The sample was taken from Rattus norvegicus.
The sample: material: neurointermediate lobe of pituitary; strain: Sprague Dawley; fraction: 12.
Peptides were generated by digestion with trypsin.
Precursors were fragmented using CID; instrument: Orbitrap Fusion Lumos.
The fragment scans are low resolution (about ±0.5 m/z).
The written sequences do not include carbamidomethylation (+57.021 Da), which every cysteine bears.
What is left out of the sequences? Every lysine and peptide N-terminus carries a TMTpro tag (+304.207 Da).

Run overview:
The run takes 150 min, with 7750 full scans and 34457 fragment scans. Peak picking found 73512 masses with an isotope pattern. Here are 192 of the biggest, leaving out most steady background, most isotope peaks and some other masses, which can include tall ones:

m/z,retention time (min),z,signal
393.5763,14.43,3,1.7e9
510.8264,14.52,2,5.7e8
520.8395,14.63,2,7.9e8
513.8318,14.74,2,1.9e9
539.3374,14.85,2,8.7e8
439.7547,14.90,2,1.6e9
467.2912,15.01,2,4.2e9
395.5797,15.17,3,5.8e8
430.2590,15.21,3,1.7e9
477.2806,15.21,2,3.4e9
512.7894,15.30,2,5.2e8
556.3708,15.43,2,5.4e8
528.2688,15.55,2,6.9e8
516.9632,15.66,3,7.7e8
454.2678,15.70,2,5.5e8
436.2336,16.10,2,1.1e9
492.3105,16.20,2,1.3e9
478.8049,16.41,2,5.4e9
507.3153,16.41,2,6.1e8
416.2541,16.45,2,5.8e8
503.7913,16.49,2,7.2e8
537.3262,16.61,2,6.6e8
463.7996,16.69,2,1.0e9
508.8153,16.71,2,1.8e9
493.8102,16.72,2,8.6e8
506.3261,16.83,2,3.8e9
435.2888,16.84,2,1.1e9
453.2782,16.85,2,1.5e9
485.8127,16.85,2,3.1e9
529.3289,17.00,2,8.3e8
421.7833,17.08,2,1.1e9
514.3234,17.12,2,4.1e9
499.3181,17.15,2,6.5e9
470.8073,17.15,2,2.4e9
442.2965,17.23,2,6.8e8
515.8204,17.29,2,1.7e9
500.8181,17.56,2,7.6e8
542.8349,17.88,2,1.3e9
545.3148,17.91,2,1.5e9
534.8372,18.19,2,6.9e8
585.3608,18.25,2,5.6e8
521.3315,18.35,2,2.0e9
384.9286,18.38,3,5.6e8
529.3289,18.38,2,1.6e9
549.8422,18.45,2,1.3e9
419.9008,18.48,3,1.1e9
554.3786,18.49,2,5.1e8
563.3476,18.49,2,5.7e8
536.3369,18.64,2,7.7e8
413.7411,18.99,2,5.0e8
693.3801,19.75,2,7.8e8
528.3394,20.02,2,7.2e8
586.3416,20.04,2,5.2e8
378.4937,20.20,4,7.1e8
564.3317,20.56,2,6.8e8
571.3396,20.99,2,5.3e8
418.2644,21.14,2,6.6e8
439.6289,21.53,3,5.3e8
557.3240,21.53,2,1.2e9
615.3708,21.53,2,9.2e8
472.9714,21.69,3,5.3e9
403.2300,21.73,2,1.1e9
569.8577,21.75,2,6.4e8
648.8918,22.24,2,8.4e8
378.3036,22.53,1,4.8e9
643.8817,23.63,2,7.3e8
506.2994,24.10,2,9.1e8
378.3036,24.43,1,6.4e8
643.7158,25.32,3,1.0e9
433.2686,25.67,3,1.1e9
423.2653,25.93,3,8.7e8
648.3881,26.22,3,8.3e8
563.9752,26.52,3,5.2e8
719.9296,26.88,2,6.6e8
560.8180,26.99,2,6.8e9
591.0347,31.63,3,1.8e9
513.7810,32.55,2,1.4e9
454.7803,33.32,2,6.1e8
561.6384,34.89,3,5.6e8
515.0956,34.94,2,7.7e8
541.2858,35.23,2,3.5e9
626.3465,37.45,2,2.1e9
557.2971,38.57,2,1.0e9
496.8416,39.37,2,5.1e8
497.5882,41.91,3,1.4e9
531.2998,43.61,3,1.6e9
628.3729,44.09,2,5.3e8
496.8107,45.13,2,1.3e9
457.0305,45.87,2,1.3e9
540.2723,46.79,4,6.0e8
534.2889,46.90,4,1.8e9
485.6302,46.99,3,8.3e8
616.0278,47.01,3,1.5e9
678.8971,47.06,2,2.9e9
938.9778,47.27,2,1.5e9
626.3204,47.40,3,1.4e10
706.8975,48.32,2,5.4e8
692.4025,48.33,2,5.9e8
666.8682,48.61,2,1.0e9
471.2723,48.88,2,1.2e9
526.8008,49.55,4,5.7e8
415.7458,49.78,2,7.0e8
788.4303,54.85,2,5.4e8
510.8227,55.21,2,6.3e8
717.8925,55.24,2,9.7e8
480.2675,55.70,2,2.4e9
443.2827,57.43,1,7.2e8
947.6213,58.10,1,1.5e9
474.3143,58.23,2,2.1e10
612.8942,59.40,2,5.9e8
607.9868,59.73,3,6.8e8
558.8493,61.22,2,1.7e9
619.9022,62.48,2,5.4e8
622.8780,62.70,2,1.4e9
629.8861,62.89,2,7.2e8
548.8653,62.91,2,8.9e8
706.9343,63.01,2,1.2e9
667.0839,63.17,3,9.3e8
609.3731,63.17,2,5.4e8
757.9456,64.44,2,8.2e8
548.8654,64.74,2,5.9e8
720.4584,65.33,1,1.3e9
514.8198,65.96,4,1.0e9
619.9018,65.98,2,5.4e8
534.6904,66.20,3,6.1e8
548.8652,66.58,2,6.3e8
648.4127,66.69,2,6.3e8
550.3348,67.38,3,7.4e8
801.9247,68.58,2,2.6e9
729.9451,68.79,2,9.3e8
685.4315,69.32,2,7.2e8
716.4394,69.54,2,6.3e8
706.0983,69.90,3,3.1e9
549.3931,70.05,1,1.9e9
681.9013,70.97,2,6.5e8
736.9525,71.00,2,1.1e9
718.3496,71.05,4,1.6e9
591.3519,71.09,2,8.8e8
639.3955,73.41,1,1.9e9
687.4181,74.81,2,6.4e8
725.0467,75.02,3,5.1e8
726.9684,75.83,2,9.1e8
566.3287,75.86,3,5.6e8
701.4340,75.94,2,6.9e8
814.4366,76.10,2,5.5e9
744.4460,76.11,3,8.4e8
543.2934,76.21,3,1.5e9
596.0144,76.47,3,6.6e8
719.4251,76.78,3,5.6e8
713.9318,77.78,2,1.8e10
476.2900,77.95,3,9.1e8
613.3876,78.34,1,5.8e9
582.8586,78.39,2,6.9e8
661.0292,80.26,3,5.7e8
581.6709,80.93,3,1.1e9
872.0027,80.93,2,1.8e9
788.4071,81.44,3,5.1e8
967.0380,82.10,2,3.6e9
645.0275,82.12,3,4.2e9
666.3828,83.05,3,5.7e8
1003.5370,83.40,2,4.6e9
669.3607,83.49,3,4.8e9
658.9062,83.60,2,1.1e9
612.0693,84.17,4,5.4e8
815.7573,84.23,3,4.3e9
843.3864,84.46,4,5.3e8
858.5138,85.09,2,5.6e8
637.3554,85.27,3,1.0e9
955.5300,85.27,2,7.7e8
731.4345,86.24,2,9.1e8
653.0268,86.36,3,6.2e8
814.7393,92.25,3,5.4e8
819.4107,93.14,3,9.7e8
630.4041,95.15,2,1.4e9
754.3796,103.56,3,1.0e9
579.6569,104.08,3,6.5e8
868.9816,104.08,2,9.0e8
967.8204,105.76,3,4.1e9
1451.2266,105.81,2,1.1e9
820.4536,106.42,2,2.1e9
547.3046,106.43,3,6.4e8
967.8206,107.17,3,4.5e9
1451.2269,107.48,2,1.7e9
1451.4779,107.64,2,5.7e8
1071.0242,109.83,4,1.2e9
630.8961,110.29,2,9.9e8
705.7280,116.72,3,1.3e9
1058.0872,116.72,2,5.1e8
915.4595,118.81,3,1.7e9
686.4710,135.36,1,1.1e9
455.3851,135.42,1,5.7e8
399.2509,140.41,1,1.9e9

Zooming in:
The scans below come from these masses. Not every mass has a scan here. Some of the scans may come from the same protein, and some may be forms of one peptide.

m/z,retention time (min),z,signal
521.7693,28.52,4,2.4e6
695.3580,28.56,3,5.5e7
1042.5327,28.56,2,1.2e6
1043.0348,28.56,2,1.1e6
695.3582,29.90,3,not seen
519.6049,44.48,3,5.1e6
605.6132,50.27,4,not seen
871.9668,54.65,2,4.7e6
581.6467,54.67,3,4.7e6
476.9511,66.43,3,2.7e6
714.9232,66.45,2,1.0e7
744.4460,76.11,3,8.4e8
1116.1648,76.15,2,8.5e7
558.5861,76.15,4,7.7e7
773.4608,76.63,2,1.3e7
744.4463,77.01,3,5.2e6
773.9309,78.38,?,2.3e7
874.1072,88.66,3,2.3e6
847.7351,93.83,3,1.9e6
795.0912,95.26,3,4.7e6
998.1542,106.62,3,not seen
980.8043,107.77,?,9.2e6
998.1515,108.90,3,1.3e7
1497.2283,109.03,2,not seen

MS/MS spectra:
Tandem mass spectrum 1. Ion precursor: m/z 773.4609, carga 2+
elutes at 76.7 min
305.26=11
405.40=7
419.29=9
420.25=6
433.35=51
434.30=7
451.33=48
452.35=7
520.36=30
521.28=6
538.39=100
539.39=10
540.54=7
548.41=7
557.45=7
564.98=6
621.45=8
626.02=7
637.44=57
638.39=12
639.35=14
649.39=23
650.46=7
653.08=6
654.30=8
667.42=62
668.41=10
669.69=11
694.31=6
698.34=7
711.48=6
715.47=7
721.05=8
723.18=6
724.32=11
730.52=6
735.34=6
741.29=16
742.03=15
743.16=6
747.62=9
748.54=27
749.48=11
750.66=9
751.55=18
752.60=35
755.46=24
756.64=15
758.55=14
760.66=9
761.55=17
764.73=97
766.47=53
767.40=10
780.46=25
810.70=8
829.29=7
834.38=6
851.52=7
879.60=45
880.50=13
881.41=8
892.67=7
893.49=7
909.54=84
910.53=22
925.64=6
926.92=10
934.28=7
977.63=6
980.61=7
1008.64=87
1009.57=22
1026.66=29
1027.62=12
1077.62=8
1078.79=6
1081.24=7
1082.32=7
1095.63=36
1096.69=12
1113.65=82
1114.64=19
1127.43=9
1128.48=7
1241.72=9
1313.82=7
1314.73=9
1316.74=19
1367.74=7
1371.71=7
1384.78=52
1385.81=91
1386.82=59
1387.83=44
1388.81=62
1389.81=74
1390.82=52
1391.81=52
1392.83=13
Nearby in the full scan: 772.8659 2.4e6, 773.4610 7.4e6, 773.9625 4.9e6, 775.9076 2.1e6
Ion assignments: 451.33: y1 +K, 538.39: y2 +S, 637.44: y3 +V, 766.47: y4 +E, 879.60: y5 +I, 1026.66: y6 +F, 1113.65: y7 +S, 557.45: y7++, 433.35: b1 +Q, 520.36: b2 +S, 667.42: b3 +F, 780.46: b4 +I, 909.54: b5 +E, 1008.64: b6 +V, 1095.63: b7 +S, 649.39: b3-H2O, 1077.62: b7-H2O, 405.40: a1, 639.35: a3, 980.61: a6, 764.73: parent-H2O++, 452.35: y1 13C, 539.39: y2 13C, 638.39: y3 13C, 668.41: b3 13C, 767.40: y4 13C, 880.50: y5 13C, 910.53: b5 13C, 1009.57: b6 13C, 1027.62: y6 13C, 1078.79: b7-H2O 13C, 1114.64: y7 13C
Candidates:
1) QSFIEVSK [confident, 99%]
Protein: Ras-related protein R-Ras (Rras, D3Z8L7)

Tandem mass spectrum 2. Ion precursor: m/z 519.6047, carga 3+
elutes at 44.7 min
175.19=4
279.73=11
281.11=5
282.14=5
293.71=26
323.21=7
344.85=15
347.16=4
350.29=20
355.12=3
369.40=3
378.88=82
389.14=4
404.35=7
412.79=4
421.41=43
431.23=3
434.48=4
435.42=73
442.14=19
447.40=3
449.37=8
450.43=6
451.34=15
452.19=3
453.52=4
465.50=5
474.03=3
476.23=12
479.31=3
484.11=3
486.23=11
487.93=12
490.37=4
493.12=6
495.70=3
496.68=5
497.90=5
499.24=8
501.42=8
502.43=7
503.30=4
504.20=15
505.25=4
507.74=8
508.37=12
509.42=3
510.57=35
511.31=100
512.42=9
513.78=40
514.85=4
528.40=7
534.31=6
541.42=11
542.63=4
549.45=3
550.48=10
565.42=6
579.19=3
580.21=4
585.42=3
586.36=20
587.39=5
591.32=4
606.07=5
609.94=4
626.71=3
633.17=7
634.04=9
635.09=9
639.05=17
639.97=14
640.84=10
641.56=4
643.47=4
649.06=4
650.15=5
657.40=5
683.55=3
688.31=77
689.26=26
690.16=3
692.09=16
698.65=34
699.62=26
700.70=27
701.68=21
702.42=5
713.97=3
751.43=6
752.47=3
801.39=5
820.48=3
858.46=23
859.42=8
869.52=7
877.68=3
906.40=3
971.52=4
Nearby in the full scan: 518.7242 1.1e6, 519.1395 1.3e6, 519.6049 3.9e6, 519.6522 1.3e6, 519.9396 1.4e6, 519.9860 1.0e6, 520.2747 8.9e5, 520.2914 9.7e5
Ion assignments: 175.19: y1 +R, 347.16: y3 +GN[Deamidated], 476.23: y4 +E, 591.32: y5 +D, 688.31: y6 +P, 344.85: y6++, 801.39: y7 +L, 858.46: y8 +G, 971.52: y9 +L, 486.23: y9++, 449.37: b2 +SG, 586.36: b3 +H, 293.71: b3++, 350.29: b4++ +L, 378.88: b5++ +G, 869.52: b6 +L, 435.42: b6++, 541.42: b8++ +PD, 692.09: b11++ +EGN[Deamidated], 421.41: a2, 513.78: parent-H2O+++, 587.39: b3 13C, 689.26: y6 13C, 859.42: y8 13C
Candidates:
1) SGHLGLPDEGN[Deamidated]R [fairly confident, 95%]
Protein: Secretogranin-2 (Scg2, P10362)

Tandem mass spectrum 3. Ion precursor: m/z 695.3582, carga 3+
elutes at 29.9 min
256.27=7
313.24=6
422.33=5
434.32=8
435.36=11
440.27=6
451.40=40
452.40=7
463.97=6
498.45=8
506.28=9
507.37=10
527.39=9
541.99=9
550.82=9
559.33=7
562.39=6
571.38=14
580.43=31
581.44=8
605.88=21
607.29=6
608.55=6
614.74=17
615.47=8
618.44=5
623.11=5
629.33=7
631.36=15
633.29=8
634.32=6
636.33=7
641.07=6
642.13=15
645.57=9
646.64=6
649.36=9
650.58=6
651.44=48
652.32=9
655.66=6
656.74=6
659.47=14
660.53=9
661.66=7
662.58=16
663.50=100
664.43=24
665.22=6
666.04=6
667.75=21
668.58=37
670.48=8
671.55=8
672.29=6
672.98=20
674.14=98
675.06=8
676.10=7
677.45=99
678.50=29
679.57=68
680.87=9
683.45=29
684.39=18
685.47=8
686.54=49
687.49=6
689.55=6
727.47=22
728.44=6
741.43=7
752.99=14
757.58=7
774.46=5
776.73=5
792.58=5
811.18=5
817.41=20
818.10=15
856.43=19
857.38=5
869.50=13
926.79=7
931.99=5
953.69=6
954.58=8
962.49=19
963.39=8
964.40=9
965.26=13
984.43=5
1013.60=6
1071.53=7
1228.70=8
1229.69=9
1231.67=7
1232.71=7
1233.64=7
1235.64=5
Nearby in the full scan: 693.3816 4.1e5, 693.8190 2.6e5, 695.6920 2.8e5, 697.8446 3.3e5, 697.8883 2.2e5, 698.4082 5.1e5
Ion assignments: 451.40: y1 +K, 580.43: y2 +E, 727.47: y3 +M[Oxidation], 856.43: y4 +E, 1071.53: y6 +SQ, 608.55: y8++ +GS, 757.58: y11++ +LGQ, 434.32: b1 +E, 571.38: b2 +H, 741.43: b4 +LG, 869.50: b5 +Q, 435.36: b5++, 463.97: b6++ +G, 1013.60: b7 +S, 507.37: b7++, 550.82: b8++ +S, 1228.70: b9 +Q, 614.74: b9++, 679.57: b10++ +E, 752.99: b11++ +M[Oxidation], 562.39: y2-H2O, 527.39: y6-H2O++, 663.50: y9-H2O++, 498.45: b7-H2O++, 541.99: b8-H2O++, 605.88: b9-H2O++, 670.48: b10-H2O++, 452.40: y1 13C, 581.44: y2 13C, 728.44: y3 13C, 857.38: y4 13C
Candidates:
1) EHLGQGSSQEM[Oxidation]EK [confident, 99%]
Protein: Secretogranin-2 (Scg2, P10362)

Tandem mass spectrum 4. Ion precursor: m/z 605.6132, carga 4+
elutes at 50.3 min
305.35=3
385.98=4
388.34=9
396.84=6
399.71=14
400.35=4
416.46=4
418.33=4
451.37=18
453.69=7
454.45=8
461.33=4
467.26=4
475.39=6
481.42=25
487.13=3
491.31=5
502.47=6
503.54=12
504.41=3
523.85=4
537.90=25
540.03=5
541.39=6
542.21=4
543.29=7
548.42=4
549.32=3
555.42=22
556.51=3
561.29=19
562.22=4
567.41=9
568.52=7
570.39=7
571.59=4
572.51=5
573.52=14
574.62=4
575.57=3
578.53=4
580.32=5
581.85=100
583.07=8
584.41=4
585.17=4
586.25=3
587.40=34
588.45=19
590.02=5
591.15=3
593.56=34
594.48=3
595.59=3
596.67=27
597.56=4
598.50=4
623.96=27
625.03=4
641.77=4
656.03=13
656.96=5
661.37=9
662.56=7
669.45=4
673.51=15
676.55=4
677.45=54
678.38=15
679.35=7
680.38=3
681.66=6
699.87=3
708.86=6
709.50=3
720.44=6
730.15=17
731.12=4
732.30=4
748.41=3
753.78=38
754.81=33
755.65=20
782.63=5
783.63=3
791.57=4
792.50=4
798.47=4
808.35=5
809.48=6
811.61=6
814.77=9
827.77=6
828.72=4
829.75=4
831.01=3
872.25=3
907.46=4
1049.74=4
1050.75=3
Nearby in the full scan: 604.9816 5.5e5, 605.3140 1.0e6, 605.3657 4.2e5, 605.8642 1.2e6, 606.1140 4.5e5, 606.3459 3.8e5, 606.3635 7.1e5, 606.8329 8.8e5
Ion assignments: 451.37: y1 +K, 580.32: y2 +E, 677.45: y3 +P, 555.42: y4++ +K, 623.96: y5++ +H, 673.51: y6++ +V, 730.15: y7++ +L, 661.37: b3 +VQE, 798.47: b4 +H, 399.71: b4++, 481.42: b5++ +Y, 537.90: b6++ +L, 656.03: b8++ +VH, 581.85: b9+++ +K, 587.40: b7++ or y9+++, 678.38: y3 13C
Candidates:
1) VQEHYLVHKPEK [confident, 99%]
Protein: Crystallin zeta like 1 (Cryzl1, Q5XI39)

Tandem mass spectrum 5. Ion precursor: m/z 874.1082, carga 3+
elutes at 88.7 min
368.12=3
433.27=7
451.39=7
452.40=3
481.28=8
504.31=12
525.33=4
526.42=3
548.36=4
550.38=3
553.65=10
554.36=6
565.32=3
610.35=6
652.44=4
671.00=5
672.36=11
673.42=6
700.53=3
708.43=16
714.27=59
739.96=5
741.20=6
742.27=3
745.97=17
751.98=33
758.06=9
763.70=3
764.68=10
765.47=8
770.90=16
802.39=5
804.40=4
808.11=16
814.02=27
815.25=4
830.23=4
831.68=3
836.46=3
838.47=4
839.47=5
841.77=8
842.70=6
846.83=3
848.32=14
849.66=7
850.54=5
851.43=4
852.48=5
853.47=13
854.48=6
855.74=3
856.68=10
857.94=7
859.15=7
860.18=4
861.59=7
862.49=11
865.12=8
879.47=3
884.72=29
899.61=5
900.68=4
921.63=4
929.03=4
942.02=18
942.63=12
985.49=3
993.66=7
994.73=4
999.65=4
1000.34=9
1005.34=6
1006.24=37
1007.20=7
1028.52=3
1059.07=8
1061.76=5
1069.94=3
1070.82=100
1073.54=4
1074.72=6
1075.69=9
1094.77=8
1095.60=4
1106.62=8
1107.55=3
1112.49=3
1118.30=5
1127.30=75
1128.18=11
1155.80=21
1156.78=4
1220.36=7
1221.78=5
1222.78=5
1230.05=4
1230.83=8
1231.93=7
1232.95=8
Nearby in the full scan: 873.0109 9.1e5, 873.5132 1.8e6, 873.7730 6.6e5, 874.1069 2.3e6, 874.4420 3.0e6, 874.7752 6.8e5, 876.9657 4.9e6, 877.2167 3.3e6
Ion assignments: 481.28: y4, 610.35: y5 +E, 853.47: y7 +DQ, 758.06: y10++ +NDK, 433.27: b1 +Q, 504.31: b2 +A, 764.68: b4 +PY, 879.47: b5 +D, 993.66: b6 +N, 1106.62: b7 +L, 884.72: b10++ +NDK, 942.02: b11++ +D, 1006.24: b12++ +Q, 1070.82: b13++ +E, 1127.30: b14++ +L, 1155.80: b15++ +G, 862.49: b5-NH3 or y12-H2O++, 854.48: y7 13C, 994.73: b6 13C, 1107.55: b7 13C
Candidates:
1) QAPYDNLNDKDQELGEY [confident, 99%]
Protein: Secretogranin-2 (Scg2, P10362)

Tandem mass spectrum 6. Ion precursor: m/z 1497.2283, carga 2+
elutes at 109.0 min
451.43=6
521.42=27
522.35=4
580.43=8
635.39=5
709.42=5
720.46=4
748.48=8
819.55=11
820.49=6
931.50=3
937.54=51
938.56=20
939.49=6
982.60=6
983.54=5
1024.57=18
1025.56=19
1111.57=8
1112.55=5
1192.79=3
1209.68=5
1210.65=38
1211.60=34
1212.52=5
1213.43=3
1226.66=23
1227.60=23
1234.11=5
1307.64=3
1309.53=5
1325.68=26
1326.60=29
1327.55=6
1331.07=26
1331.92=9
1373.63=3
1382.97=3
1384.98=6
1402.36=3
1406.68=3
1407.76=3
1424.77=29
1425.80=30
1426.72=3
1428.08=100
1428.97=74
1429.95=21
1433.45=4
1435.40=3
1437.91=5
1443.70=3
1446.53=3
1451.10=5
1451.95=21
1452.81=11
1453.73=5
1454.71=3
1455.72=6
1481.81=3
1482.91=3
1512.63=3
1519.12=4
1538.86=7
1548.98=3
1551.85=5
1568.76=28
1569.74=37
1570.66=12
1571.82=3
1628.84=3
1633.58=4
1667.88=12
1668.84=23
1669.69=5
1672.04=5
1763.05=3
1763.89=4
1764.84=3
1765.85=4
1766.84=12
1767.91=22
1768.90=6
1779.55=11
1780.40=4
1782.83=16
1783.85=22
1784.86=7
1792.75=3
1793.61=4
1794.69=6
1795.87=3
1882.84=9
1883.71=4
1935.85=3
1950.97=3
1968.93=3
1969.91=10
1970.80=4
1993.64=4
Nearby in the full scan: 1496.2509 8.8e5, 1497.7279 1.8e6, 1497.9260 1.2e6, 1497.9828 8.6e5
Ion assignments: 451.43: y1 +K, 580.43: y2 +E, 709.42: y3 +E, 937.54: y5 +PM, 1024.57: y6 +S, 1210.65: y7 +W, 1454.71: y9 +ED, 1568.76: y11 +GG, 1766.84: y13 +VV, 521.42: b2 +TN[Deamidated], 635.39: b3 +N, 748.48: b4 +I, 819.55: b5 +A, 982.60: b6 +Y, 1111.57: b7 +E, 1226.66: b8 +D, 1424.77: b10 +VV, 1481.81: b11 +G, 1538.86: b12 +G, 1782.83: b14 +ED, 1968.93: b15 +W, 1227.60: y19-H2O++, 1209.68: b8-NH3, 1406.68: b10-H2O, 1407.76: b10-NH3, 1765.85: b14-NH3, 1950.97: b15-H2O, 720.46: a4, 1325.68: y8 or b9, 1667.88: y12 or b13, 522.35: b2 13C, 820.49: b5 13C, 938.56: y5 13C, 1112.55: b7 13C, 1211.60: y7 13C, 1425.80: b10 13C, 1482.91: b11 13C, 1783.85: b14 13C
Candidates:
1) TN[Deamidated]NIAYEDVVGGEDWSPMEEK isolated at M+1 [leaning, 65%]
2) TNN[Deamidated]IAYEDVVGGEDWSPMEEK isolated at M+1 [doubtful, 25%]
Protein: Secretogranin-2 (Scg2, P10362)

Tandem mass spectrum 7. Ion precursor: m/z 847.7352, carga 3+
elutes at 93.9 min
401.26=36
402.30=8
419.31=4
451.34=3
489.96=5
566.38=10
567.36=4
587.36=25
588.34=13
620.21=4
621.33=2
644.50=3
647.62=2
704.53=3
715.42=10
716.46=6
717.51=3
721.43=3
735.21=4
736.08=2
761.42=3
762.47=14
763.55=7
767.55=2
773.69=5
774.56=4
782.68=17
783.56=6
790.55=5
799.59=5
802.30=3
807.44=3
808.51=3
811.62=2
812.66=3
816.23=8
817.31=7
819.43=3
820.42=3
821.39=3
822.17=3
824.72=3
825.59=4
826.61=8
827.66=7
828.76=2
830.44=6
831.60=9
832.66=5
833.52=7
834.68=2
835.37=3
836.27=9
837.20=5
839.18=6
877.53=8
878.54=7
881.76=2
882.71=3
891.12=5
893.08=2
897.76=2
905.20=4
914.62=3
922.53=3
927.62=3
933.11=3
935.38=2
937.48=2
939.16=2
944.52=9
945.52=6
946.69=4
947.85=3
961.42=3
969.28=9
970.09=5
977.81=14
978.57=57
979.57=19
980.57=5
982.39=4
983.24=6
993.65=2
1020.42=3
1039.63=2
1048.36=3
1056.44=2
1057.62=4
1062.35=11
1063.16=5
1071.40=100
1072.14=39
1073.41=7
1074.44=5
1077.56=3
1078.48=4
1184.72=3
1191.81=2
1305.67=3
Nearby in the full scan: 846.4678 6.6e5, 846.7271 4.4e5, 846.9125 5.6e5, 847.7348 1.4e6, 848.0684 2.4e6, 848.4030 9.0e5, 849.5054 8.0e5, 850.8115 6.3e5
Ion assignments: 401.26: y3 +PER, 587.36: y4 +W, 715.42: y5 +Q, 944.52: y7 +TQ, 782.68: y12++, 419.31: b1 +N, 566.38: b2 +F, 762.47: b4 +PV, 877.53: b5 +D, 978.57: b6 +T, 1305.67: b9 +PDD, 977.81: b14++, 1071.40: b15++ +W, 1057.62: b7-H2O, 969.28: b14-H2O++, 1062.35: y17++ or b15-H2O++, 402.30: y3 13C, 567.36: b2 13C, 716.46: y5 13C, 763.55: b4 13C, 945.52: y7 13C, 979.57: b6 13C
Candidates:
1) NFPVDTPDDYETQQWPER [confident, 99%]
Protein: Secretogranin-2 (Scg2, P10362)

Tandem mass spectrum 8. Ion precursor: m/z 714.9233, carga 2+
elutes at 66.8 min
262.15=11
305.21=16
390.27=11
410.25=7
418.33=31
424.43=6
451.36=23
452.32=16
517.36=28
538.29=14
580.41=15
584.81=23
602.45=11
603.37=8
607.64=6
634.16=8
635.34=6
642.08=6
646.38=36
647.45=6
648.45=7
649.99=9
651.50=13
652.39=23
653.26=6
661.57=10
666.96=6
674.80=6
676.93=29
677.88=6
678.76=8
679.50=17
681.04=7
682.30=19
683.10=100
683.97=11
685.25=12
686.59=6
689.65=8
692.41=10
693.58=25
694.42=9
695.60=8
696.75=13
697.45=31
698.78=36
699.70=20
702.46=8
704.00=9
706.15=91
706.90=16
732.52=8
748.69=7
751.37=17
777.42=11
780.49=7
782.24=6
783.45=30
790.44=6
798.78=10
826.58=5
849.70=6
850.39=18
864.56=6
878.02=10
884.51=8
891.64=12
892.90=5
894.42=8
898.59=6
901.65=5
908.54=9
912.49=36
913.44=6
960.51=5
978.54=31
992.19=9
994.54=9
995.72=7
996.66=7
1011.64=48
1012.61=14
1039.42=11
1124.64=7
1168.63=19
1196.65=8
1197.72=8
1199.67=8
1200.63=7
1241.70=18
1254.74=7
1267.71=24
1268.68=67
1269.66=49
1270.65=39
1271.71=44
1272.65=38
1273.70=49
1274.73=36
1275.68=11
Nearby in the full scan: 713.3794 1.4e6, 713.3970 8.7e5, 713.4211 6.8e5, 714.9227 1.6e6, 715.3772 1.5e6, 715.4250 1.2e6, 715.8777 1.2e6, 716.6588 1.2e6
Ion assignments: 451.36: y1 +K, 538.29: y2 +S, 652.39: y3 +N, 783.45: y4 +M, 912.49: y5 +E, 1011.64: y6 +V, 418.33: b1 +L, 517.36: b2 +V, 646.38: b3 +E, 777.42: b4 +M, 891.64: b5 +N, 978.54: b6 +S, 894.42: y5-H2O, 994.54: y6-NH3, 960.51: b6-H2O, 390.27: a1, 706.15: parent-H2O++, 647.45: b3 13C, 653.26: y3 13C, 913.44: y5 13C, 995.72: y6-NH3 13C, 1012.61: y6 13C
Candidates:
1) LVEMNSK [confident, 99%]
Protein: SKI3 subunit of superkiller complex (Skic3, D3ZL50)

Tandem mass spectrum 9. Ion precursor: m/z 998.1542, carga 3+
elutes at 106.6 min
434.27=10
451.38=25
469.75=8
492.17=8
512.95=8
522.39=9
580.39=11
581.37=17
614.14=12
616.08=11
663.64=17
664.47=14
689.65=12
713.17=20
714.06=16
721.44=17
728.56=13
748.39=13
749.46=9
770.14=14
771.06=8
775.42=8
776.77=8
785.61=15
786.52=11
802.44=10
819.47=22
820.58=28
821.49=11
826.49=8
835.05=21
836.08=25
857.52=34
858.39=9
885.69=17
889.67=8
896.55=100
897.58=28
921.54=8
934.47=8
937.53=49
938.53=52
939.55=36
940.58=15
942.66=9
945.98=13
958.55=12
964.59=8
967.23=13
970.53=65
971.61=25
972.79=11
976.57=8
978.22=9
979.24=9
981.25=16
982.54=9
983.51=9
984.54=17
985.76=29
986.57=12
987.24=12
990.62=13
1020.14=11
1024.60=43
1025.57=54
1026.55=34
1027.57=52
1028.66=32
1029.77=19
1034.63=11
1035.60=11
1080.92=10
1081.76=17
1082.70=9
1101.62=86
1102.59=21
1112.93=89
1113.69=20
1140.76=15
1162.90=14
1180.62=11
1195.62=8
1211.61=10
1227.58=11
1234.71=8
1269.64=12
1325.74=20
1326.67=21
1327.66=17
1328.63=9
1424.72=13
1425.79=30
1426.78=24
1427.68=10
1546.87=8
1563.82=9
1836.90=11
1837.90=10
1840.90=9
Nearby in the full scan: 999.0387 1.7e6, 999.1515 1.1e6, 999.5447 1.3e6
Ion assignments: 451.38: y1 +K, 580.39: y2 +E, 937.53: y5 +PME, 1024.60: y6 +S, 512.95: y6++, 748.39: b4, 819.47: b5 +A, 982.54: b6 +Y, 1424.72: b10, 713.17: b10++, 770.14: b12++ +GG, 776.77: y11-NH3++, 802.44: b5-NH3, 964.59: b6-H2O, 663.64: y8++ or b9++, 1325.74: y8 or b9
Candidates:
1) TNN[Deamidated]IAYEDVVGGEDWSPMEEK [tentative, 45%]
2) TN[Deamidated]NIAYEDVVGGEDWSPMEEK [tentative, 45%]
These differ only in where the modification sits.
Protein: Secretogranin-2 (Scg2, P10362)

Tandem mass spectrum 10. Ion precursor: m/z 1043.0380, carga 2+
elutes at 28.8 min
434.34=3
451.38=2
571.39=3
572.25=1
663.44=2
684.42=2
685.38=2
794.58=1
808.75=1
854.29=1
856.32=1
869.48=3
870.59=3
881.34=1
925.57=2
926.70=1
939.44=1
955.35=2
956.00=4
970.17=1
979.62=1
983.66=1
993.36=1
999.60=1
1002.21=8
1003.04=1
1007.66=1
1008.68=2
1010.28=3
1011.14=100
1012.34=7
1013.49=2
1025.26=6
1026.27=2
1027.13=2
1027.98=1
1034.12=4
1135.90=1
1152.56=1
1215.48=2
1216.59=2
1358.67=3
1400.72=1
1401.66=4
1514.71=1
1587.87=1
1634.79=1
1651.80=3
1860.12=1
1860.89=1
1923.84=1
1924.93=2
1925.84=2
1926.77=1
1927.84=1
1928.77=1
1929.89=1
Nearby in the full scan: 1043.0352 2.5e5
Ion assignments: 451.38: y1 +K, 571.39: b2 +EH, 684.42: b3 +L, 869.48: b5 +GQ, 572.25: b2 13C
Candidates:
1) EHLGQGSSQEM[Oxidation]EK isolated at M+1 [tentative, 55%]
2) EHLGQGSSQ[Deamidated]EM[Oxidation]EK [doubtful, 20%]
A deamidated peptide is hard to tell from a heavier isotope of the unmodified one.
Protein: Secretogranin-2 (Scg2, P10362), if the peptide is right

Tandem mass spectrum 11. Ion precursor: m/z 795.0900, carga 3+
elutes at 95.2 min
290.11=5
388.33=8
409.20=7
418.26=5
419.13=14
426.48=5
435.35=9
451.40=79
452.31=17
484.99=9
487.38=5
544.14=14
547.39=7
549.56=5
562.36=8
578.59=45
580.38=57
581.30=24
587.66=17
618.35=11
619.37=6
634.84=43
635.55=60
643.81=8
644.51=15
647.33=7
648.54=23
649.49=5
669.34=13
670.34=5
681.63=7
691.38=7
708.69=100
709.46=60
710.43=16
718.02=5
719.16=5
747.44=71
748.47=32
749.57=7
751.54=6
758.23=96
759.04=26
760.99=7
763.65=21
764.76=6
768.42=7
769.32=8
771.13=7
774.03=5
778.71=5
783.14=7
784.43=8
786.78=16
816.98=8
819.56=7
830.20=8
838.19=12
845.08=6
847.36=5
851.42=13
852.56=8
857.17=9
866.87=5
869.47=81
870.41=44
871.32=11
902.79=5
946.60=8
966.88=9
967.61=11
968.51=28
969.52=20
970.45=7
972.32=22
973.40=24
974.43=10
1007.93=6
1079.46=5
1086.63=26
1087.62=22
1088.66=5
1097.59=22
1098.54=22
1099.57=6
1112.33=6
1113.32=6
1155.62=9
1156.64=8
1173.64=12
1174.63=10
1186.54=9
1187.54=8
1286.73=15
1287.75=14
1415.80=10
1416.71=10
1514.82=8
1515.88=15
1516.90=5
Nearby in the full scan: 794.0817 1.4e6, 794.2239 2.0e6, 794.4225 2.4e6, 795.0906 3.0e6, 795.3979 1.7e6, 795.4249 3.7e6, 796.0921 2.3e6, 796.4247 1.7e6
Ion assignments: 451.40: y1 +K, 580.38: y2 +E, 709.46: y3 +E, 869.47: y4 +C, 435.35: y4++, 968.51: y5 +V, 484.99: y5++, 1097.59: y6 +E, 547.39: b2 +EI, 618.35: b3 +A, 747.44: b4 +E, 973.40: b6 +PE, 1086.63: b7 +L, 544.14: b7++, 1173.64: b8 +S, 587.66: b8++, 1286.73: b9 +I, 643.81: b9++, 1415.80: b10 +E, 708.69: b10++, 1514.82: b11 +V, 758.23: b11++, 838.19: b12++ +C, 562.36: y2-H2O, 691.38: y3-H2O, 851.42: y4-H2O, 1155.62: b8-H2O, 578.59: b8-H2O++, 634.84: b9-H2O++, 452.31: y1 13C, 581.30: y2 13C, 619.37: b3 13C, 710.43: y3 13C, 748.47: b4 13C, 852.56: y4-H2O 13C, 870.41: y4 13C, 969.52: y5 13C, 974.43: b6 13C, 1087.62: b7 13C, 1156.64: b8-H2O 13C, 1174.63: b8 13C, 1287.75: b9 13C, 1416.71: b10 13C
Candidates:
1) EIAEPELSIEVCEEK [confident, 99%]
Protein: Cytoskeleton-associated protein 5 (Ckap5, A0A8I6ALB1)

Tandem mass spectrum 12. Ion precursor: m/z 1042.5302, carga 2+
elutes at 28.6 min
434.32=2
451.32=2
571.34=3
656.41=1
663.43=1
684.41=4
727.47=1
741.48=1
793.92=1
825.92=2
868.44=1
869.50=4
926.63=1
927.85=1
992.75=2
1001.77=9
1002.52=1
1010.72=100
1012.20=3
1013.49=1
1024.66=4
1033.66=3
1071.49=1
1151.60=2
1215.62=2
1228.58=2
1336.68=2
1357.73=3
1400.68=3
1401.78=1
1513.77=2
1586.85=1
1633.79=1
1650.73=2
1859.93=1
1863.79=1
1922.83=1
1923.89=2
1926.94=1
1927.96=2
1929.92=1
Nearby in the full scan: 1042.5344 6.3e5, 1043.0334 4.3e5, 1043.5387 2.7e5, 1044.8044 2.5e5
The same neutral mass as scan 3, at another charge. The peaks in common include that scan's b2, b4, b5, y1 and y3.
Ion assignments: 451.32: y1 +K, 727.47: y3 +M[Oxidation]E, 1215.62: y8, 1400.68: y10 +GQ, 571.34: b2 +EH, 684.41: b3 +L, 741.48: b4 +G, 869.50: b5 +Q, 1357.73: b10, 656.41: a3, 1033.66: parent-H2O++, 1401.78: y10 13C
Candidates:
1) EHLGQGSSQEM[Oxidation]EK [confident, 99%]
Protein: Secretogranin-2 (Scg2, P10362)

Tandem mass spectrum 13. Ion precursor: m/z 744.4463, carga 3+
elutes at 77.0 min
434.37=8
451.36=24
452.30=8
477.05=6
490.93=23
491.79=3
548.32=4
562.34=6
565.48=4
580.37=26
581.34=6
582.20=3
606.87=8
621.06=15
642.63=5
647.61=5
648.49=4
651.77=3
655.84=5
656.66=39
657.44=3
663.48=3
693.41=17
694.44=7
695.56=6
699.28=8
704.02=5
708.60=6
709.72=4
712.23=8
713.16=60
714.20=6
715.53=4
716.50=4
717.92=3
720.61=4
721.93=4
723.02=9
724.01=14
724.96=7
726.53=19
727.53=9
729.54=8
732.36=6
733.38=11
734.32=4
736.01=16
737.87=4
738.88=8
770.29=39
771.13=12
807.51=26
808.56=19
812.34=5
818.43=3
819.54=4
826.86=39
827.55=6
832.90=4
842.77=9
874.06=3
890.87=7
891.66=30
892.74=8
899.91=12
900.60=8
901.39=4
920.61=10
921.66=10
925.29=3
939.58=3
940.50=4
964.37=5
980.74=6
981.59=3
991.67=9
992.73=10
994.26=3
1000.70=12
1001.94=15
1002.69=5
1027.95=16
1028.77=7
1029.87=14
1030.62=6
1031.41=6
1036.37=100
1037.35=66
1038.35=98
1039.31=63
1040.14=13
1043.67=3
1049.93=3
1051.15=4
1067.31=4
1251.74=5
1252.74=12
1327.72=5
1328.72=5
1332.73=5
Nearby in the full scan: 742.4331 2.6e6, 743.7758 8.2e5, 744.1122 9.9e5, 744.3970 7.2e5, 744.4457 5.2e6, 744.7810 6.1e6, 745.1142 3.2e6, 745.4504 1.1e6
Ion assignments: 451.36: y1 +K, 580.37: y2 +E, 693.41: y3 +L, 807.51: y4 +N, 920.61: y5 +L, 991.67: y6 +A, 1251.74: y8 +PY, 842.77: y9++ +K, 899.91: y10++ +N, 548.32: b2 +EN, 980.74: b3 +K, 490.93: b3++, 621.06: b5++ +PY, 656.66: b6++ +A, 713.16: b7++ +L, 770.29: b8++ +N, 826.86: b9++ +L, 452.30: y1 13C, 581.34: y2 13C, 694.44: y3 13C, 981.59: b3 13C
Candidates:
1) ENKPYALNLEK [confident, 99%]
Protein: Secretogranin-2 (Scg2, P10362)

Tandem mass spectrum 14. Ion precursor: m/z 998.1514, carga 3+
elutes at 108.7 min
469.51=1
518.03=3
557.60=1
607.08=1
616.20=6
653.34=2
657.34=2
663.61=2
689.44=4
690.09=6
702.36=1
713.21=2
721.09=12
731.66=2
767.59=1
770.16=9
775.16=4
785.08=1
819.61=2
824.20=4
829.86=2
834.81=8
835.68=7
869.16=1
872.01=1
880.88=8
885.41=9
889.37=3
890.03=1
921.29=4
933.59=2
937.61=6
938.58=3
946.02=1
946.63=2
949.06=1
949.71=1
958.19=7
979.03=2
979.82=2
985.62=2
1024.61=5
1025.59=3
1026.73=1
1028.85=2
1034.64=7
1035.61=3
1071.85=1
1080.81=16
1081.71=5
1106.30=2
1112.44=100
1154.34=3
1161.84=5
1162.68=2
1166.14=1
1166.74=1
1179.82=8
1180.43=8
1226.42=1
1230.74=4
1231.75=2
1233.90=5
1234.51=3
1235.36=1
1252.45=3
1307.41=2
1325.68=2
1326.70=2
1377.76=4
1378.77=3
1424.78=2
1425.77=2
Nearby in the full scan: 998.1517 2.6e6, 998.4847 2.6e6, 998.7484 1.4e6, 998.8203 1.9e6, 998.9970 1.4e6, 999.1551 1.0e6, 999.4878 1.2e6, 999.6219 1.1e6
Ion assignments: 937.61: y5, 1024.61: y6 +S, 1179.82: y18++, 1424.78: b10, 770.16: b12++ +GG, 834.81: b13++ or y12++, 938.58: y5 13C, 1025.59: y6 13C, 1425.77: b10 13C
Candidates:
1) TN[Deamidated]NIAYEDVVGGEDWSPMEEK [doubtful, 25%]
2) TNN[Deamidated]IAYEDVVGGEDWSPMEEK [doubtful, 25%]
These differ only in where the modification sits.
Protein: Secretogranin-2 (Scg2, P10362), if the peptide is right

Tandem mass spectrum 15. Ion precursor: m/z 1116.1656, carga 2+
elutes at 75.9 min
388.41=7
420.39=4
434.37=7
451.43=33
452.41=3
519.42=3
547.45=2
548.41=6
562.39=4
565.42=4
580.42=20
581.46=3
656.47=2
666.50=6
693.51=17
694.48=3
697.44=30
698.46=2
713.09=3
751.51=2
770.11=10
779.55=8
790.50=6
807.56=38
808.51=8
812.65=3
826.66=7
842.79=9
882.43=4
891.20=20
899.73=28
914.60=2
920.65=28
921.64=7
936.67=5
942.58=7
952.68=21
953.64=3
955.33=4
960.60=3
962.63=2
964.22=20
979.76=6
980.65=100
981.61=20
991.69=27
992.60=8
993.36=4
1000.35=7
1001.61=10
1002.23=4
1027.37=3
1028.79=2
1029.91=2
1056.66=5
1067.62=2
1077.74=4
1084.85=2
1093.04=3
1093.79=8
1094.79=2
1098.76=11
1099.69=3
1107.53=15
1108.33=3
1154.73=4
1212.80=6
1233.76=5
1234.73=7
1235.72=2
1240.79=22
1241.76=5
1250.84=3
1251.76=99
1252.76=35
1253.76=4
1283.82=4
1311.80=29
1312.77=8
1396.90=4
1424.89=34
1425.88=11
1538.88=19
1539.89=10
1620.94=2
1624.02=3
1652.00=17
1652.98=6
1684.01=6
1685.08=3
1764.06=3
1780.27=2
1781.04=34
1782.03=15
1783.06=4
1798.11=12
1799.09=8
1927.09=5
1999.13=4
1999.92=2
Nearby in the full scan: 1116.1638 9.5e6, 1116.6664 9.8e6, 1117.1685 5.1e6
The same neutral mass as scan 13, in a different charge state. Shared peaks include that scan's y2, y3, y4, y5, y6, y8, y9++ and y10++.
Ion assignments: 451.43: y1 +K, 580.42: y2 +E, 693.51: y3 +L, 807.56: y4 +N, 920.65: y5 +L, 991.69: y6 +A, 1154.73: y7 +Y, 1251.76: y8 +P, 1684.01: y9 +K, 842.79: y9++, 1798.11: y10 +N, 899.73: y10++, 548.41: b2 +EN, 980.65: b3 +K, 1077.74: b4 +P, 1240.79: b5 +Y, 1311.80: b6 +A, 1424.89: b7 +L, 1538.88: b8 +N, 770.11: b8++, 1652.00: b9 +L, 1781.04: b10 +E, 562.39: y2-H2O, 790.50: y4-NH3, 1233.76: y8-H2O, 1234.73: y8-NH3, 962.63: b3-H2O, 1764.06: b10-NH3, 952.68: a3, 1212.80: a5, 1283.82: a6, 1396.90: a7, 1624.02: a9, 1107.53: parent-H2O++, 452.41: y1 13C, 581.46: y2 13C, 694.48: y3 13C, 808.51: y4 13C, 921.64: y5 13C, 981.61: b3 13C, 992.60: y6 13C, 1235.72: y8-NH3 13C, 1241.76: b5 13C, 1252.76: y8 13C, 1312.77: b6 13C, 1425.88: b7 13C, 1539.89: b8 13C, 1652.98: b9 13C, 1685.08: y9 13C, 1782.03: b10 13C, 1799.09: y10 13C
Candidates:
1) ENKPYALNLEK [confident, 99%]
Protein: Secretogranin-2 (Scg2, P10362)

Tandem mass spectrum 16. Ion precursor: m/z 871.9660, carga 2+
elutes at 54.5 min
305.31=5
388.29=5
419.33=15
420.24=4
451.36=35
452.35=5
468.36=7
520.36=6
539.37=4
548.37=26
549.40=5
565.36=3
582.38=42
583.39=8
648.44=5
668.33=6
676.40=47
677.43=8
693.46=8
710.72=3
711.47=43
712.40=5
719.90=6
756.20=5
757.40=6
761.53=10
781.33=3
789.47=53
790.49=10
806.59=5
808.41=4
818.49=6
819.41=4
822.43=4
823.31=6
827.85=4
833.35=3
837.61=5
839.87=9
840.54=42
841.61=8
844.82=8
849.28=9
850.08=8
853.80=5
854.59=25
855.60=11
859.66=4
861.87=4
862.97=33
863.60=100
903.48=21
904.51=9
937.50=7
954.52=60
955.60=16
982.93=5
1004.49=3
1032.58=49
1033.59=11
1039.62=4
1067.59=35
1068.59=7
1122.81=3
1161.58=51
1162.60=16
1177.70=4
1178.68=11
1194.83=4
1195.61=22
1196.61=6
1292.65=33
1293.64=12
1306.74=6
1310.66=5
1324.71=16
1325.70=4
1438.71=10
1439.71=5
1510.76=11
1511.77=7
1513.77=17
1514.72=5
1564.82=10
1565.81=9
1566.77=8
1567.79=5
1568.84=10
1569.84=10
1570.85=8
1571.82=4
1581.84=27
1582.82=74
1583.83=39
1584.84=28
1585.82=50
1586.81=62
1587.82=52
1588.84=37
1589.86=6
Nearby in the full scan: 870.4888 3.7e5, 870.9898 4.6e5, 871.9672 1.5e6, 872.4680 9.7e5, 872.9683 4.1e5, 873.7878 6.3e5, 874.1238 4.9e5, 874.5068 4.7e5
Ion assignments: 451.36: y1 +K, 582.38: y2 +M, 711.47: y3 +E, 840.54: y4 +E, 954.52: y5 +N, 1067.59: y6 +I, 1195.61: y7 +Q, 1324.71: y8 +E, 419.33: b1 +N, 548.37: b2 +E, 676.40: b3 +Q, 789.47: b4 +I, 903.48: b5 +N, 1032.58: b6 +E, 1161.58: b7 +E, 1292.65: b8 +M, 565.36: y2-NH3, 693.46: y3-H2O, 822.43: y4-H2O, 937.50: y5-NH3, 1177.70: y7-H2O, 1178.68: y7-NH3, 1306.74: y8-H2O, 520.36: a2, 648.44: a3, 761.53: a4, 862.97: parent-H2O++, 420.24: b1 13C, 452.35: y1 13C, 549.40: b2 13C, 583.39: y2 13C, 677.43: b3 13C, 712.40: y3 13C, 790.49: b4 13C, 841.61: y4 13C, 904.51: b5 13C, 955.60: y5 13C, 1033.59: b6 13C, 1068.59: y6 13C, 1162.60: b7 13C, 1196.61: y7 13C, 1293.64: b8 13C, 1325.70: y8 13C
Candidates:
1) NEQINEEMK [confident, 99%]
Protein: Secretogranin-2 (Scg2, P10362)

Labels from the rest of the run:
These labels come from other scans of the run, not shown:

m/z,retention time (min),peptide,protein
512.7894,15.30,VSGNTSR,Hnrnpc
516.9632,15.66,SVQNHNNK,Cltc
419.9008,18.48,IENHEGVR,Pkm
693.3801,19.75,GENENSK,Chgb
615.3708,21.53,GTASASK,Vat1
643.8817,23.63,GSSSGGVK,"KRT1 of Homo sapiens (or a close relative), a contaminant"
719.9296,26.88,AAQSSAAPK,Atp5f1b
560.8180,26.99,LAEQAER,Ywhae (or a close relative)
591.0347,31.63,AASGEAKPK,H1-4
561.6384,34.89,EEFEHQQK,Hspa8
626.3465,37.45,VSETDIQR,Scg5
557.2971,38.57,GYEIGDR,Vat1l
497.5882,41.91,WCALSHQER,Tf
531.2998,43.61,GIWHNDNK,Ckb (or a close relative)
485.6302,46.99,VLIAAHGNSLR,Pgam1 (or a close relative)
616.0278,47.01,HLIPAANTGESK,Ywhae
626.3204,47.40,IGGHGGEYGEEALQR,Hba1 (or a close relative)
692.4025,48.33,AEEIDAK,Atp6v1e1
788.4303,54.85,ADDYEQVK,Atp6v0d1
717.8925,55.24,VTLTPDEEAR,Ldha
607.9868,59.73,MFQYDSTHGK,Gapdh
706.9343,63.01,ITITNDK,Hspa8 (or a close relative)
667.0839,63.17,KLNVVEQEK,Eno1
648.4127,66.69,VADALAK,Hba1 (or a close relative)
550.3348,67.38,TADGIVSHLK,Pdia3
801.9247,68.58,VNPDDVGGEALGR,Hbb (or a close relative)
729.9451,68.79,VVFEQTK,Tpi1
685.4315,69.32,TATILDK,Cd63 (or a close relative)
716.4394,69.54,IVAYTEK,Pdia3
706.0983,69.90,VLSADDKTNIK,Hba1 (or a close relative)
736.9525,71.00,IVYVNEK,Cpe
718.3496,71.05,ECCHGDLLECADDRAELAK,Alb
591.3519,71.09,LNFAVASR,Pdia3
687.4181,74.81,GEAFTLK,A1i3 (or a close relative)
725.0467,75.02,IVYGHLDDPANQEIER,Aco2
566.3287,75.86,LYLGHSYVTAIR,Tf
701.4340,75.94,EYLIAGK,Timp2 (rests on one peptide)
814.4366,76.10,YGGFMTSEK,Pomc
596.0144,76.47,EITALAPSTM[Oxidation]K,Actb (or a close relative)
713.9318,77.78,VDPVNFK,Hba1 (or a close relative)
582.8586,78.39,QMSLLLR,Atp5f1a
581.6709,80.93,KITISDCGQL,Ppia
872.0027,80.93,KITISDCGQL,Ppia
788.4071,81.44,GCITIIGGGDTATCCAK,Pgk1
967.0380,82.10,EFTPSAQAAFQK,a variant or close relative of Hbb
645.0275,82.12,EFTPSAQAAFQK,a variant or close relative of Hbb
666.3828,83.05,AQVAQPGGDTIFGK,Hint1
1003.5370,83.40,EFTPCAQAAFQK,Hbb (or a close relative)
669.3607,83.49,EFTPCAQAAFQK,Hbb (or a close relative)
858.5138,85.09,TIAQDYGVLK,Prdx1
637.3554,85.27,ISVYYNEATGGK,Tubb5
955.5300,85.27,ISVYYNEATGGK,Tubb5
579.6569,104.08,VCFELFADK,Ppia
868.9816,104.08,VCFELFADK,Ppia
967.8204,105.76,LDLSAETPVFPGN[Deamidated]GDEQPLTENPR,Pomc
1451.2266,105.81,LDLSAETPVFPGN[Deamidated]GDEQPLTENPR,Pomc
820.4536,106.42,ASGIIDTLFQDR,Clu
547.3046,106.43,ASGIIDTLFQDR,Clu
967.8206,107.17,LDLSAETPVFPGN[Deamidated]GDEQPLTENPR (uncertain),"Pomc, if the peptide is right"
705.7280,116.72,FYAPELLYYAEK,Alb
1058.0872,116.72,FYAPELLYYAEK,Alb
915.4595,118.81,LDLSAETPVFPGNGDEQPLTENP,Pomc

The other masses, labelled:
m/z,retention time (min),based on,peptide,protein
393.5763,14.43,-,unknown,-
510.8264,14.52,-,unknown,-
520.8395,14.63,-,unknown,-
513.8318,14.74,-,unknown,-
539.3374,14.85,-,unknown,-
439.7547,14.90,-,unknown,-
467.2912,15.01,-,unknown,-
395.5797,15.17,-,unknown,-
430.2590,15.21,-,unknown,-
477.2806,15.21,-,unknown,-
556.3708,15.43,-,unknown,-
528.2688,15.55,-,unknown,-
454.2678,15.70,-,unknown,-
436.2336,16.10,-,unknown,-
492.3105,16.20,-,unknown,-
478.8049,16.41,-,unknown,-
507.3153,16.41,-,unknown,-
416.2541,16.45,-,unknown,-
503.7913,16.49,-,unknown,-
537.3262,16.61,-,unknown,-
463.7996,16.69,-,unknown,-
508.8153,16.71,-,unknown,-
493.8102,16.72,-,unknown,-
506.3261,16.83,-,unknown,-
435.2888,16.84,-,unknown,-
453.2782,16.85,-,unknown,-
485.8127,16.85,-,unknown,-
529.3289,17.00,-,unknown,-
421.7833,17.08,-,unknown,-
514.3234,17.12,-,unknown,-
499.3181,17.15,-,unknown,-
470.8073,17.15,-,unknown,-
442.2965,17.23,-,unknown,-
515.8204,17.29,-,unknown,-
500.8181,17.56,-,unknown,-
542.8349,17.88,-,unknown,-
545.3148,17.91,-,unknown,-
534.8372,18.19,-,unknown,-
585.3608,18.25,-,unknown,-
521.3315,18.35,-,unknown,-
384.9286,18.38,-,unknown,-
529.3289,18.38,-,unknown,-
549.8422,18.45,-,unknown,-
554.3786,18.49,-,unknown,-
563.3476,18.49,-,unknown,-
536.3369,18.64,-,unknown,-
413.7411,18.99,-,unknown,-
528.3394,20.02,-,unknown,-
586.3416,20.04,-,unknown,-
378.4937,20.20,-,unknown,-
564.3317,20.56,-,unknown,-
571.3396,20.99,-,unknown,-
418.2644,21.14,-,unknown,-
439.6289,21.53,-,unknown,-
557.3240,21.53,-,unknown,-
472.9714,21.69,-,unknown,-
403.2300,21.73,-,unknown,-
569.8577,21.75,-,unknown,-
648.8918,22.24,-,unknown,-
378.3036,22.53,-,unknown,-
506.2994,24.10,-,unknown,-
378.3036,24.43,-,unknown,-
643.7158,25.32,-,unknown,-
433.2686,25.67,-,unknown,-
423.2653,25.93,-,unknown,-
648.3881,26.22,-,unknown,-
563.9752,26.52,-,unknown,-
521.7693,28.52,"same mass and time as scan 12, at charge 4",EHLGQGSSQEM[Oxidation]EK,Scg2
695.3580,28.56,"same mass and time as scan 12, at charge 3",EHLGQGSSQEM[Oxidation]EK,Scg2
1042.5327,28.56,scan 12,EHLGQGSSQEM[Oxidation]EK,Scg2
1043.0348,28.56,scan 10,EHLGQGSSQEM[Oxidation]EK isolated at M+1 (uncertain),"Scg2, if the peptide is right"
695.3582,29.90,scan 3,EHLGQGSSQEM[Oxidation]EK,Scg2
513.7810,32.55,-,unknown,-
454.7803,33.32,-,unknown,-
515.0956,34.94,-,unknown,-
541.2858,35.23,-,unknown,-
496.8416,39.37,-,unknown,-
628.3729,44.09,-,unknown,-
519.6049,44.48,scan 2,SGHLGLPDEGN[Deamidated]R,Scg2
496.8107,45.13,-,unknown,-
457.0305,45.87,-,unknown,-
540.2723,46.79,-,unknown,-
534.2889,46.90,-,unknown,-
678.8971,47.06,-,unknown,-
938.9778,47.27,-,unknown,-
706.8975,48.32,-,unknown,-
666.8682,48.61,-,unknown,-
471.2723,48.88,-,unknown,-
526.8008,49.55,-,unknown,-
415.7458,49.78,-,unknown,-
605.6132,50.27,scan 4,VQEHYLVHKPEK,Cryzl1
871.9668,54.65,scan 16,NEQINEEMK,Scg2
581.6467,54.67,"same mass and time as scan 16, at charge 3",NEQINEEMK,Scg2
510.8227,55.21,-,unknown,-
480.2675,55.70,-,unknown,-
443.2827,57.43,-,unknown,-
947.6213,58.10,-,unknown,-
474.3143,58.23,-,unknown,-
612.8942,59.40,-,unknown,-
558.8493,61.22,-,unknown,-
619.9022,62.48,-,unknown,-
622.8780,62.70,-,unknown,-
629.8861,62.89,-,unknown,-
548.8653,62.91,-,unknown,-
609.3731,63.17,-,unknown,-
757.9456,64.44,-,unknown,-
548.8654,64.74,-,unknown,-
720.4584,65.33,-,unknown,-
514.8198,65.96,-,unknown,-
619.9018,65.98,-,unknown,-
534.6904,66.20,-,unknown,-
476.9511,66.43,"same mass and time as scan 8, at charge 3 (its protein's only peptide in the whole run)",LVEMNSK,Skic3 (rests on one peptide)
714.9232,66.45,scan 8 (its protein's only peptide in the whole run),LVEMNSK,Skic3 (rests on one peptide)
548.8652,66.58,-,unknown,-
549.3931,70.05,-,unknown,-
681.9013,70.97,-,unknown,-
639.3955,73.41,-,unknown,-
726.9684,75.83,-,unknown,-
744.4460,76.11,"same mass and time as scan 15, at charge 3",ENKPYALNLEK,Scg2
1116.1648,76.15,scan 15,ENKPYALNLEK,Scg2
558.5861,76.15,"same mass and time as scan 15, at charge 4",ENKPYALNLEK,Scg2
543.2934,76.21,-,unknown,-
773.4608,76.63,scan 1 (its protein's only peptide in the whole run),QSFIEVSK,Rras (rests on one peptide)
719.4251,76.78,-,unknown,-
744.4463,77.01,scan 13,ENKPYALNLEK,Scg2
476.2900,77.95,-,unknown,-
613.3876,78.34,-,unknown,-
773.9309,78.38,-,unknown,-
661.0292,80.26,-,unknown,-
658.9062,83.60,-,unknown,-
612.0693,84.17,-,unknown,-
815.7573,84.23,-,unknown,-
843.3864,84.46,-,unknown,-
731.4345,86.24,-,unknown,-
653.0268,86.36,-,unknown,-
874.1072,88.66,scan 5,QAPYDNLNDKDQELGEY,Scg2
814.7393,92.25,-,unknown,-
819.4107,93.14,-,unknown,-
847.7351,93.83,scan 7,NFPVDTPDDYETQQWPER,Scg2
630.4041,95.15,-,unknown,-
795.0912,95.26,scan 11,EIAEPELSIEVCEEK,Ckap5
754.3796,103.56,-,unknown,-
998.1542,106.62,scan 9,TNN[Deamidated]IAYEDVVGGEDWSPMEEK (site uncertain),Scg2
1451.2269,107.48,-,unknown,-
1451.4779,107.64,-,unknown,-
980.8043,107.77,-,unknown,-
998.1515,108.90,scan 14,TN[Deamidated]NIAYEDVVGGEDWSPMEEK (only a guess),"Scg2, if the peptide is right"
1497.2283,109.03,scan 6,TN[Deamidated]NIAYEDVVGGEDWSPMEEK isolated at M+1 (uncertain),Scg2
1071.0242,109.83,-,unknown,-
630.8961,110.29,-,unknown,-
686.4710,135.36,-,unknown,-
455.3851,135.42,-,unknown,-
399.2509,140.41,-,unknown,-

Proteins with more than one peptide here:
- Scans 2, 3, 5, 6, 7, 9, 12, 13, 15 and 16: 7 peptides of Secretogranin-2 (Scg2, P10362). These scans cover residues 133-161, 238-258, 277-285, 287-298, 493-509 and 551-563 of its 619 residues. Scans 10 and 14 may belong here too.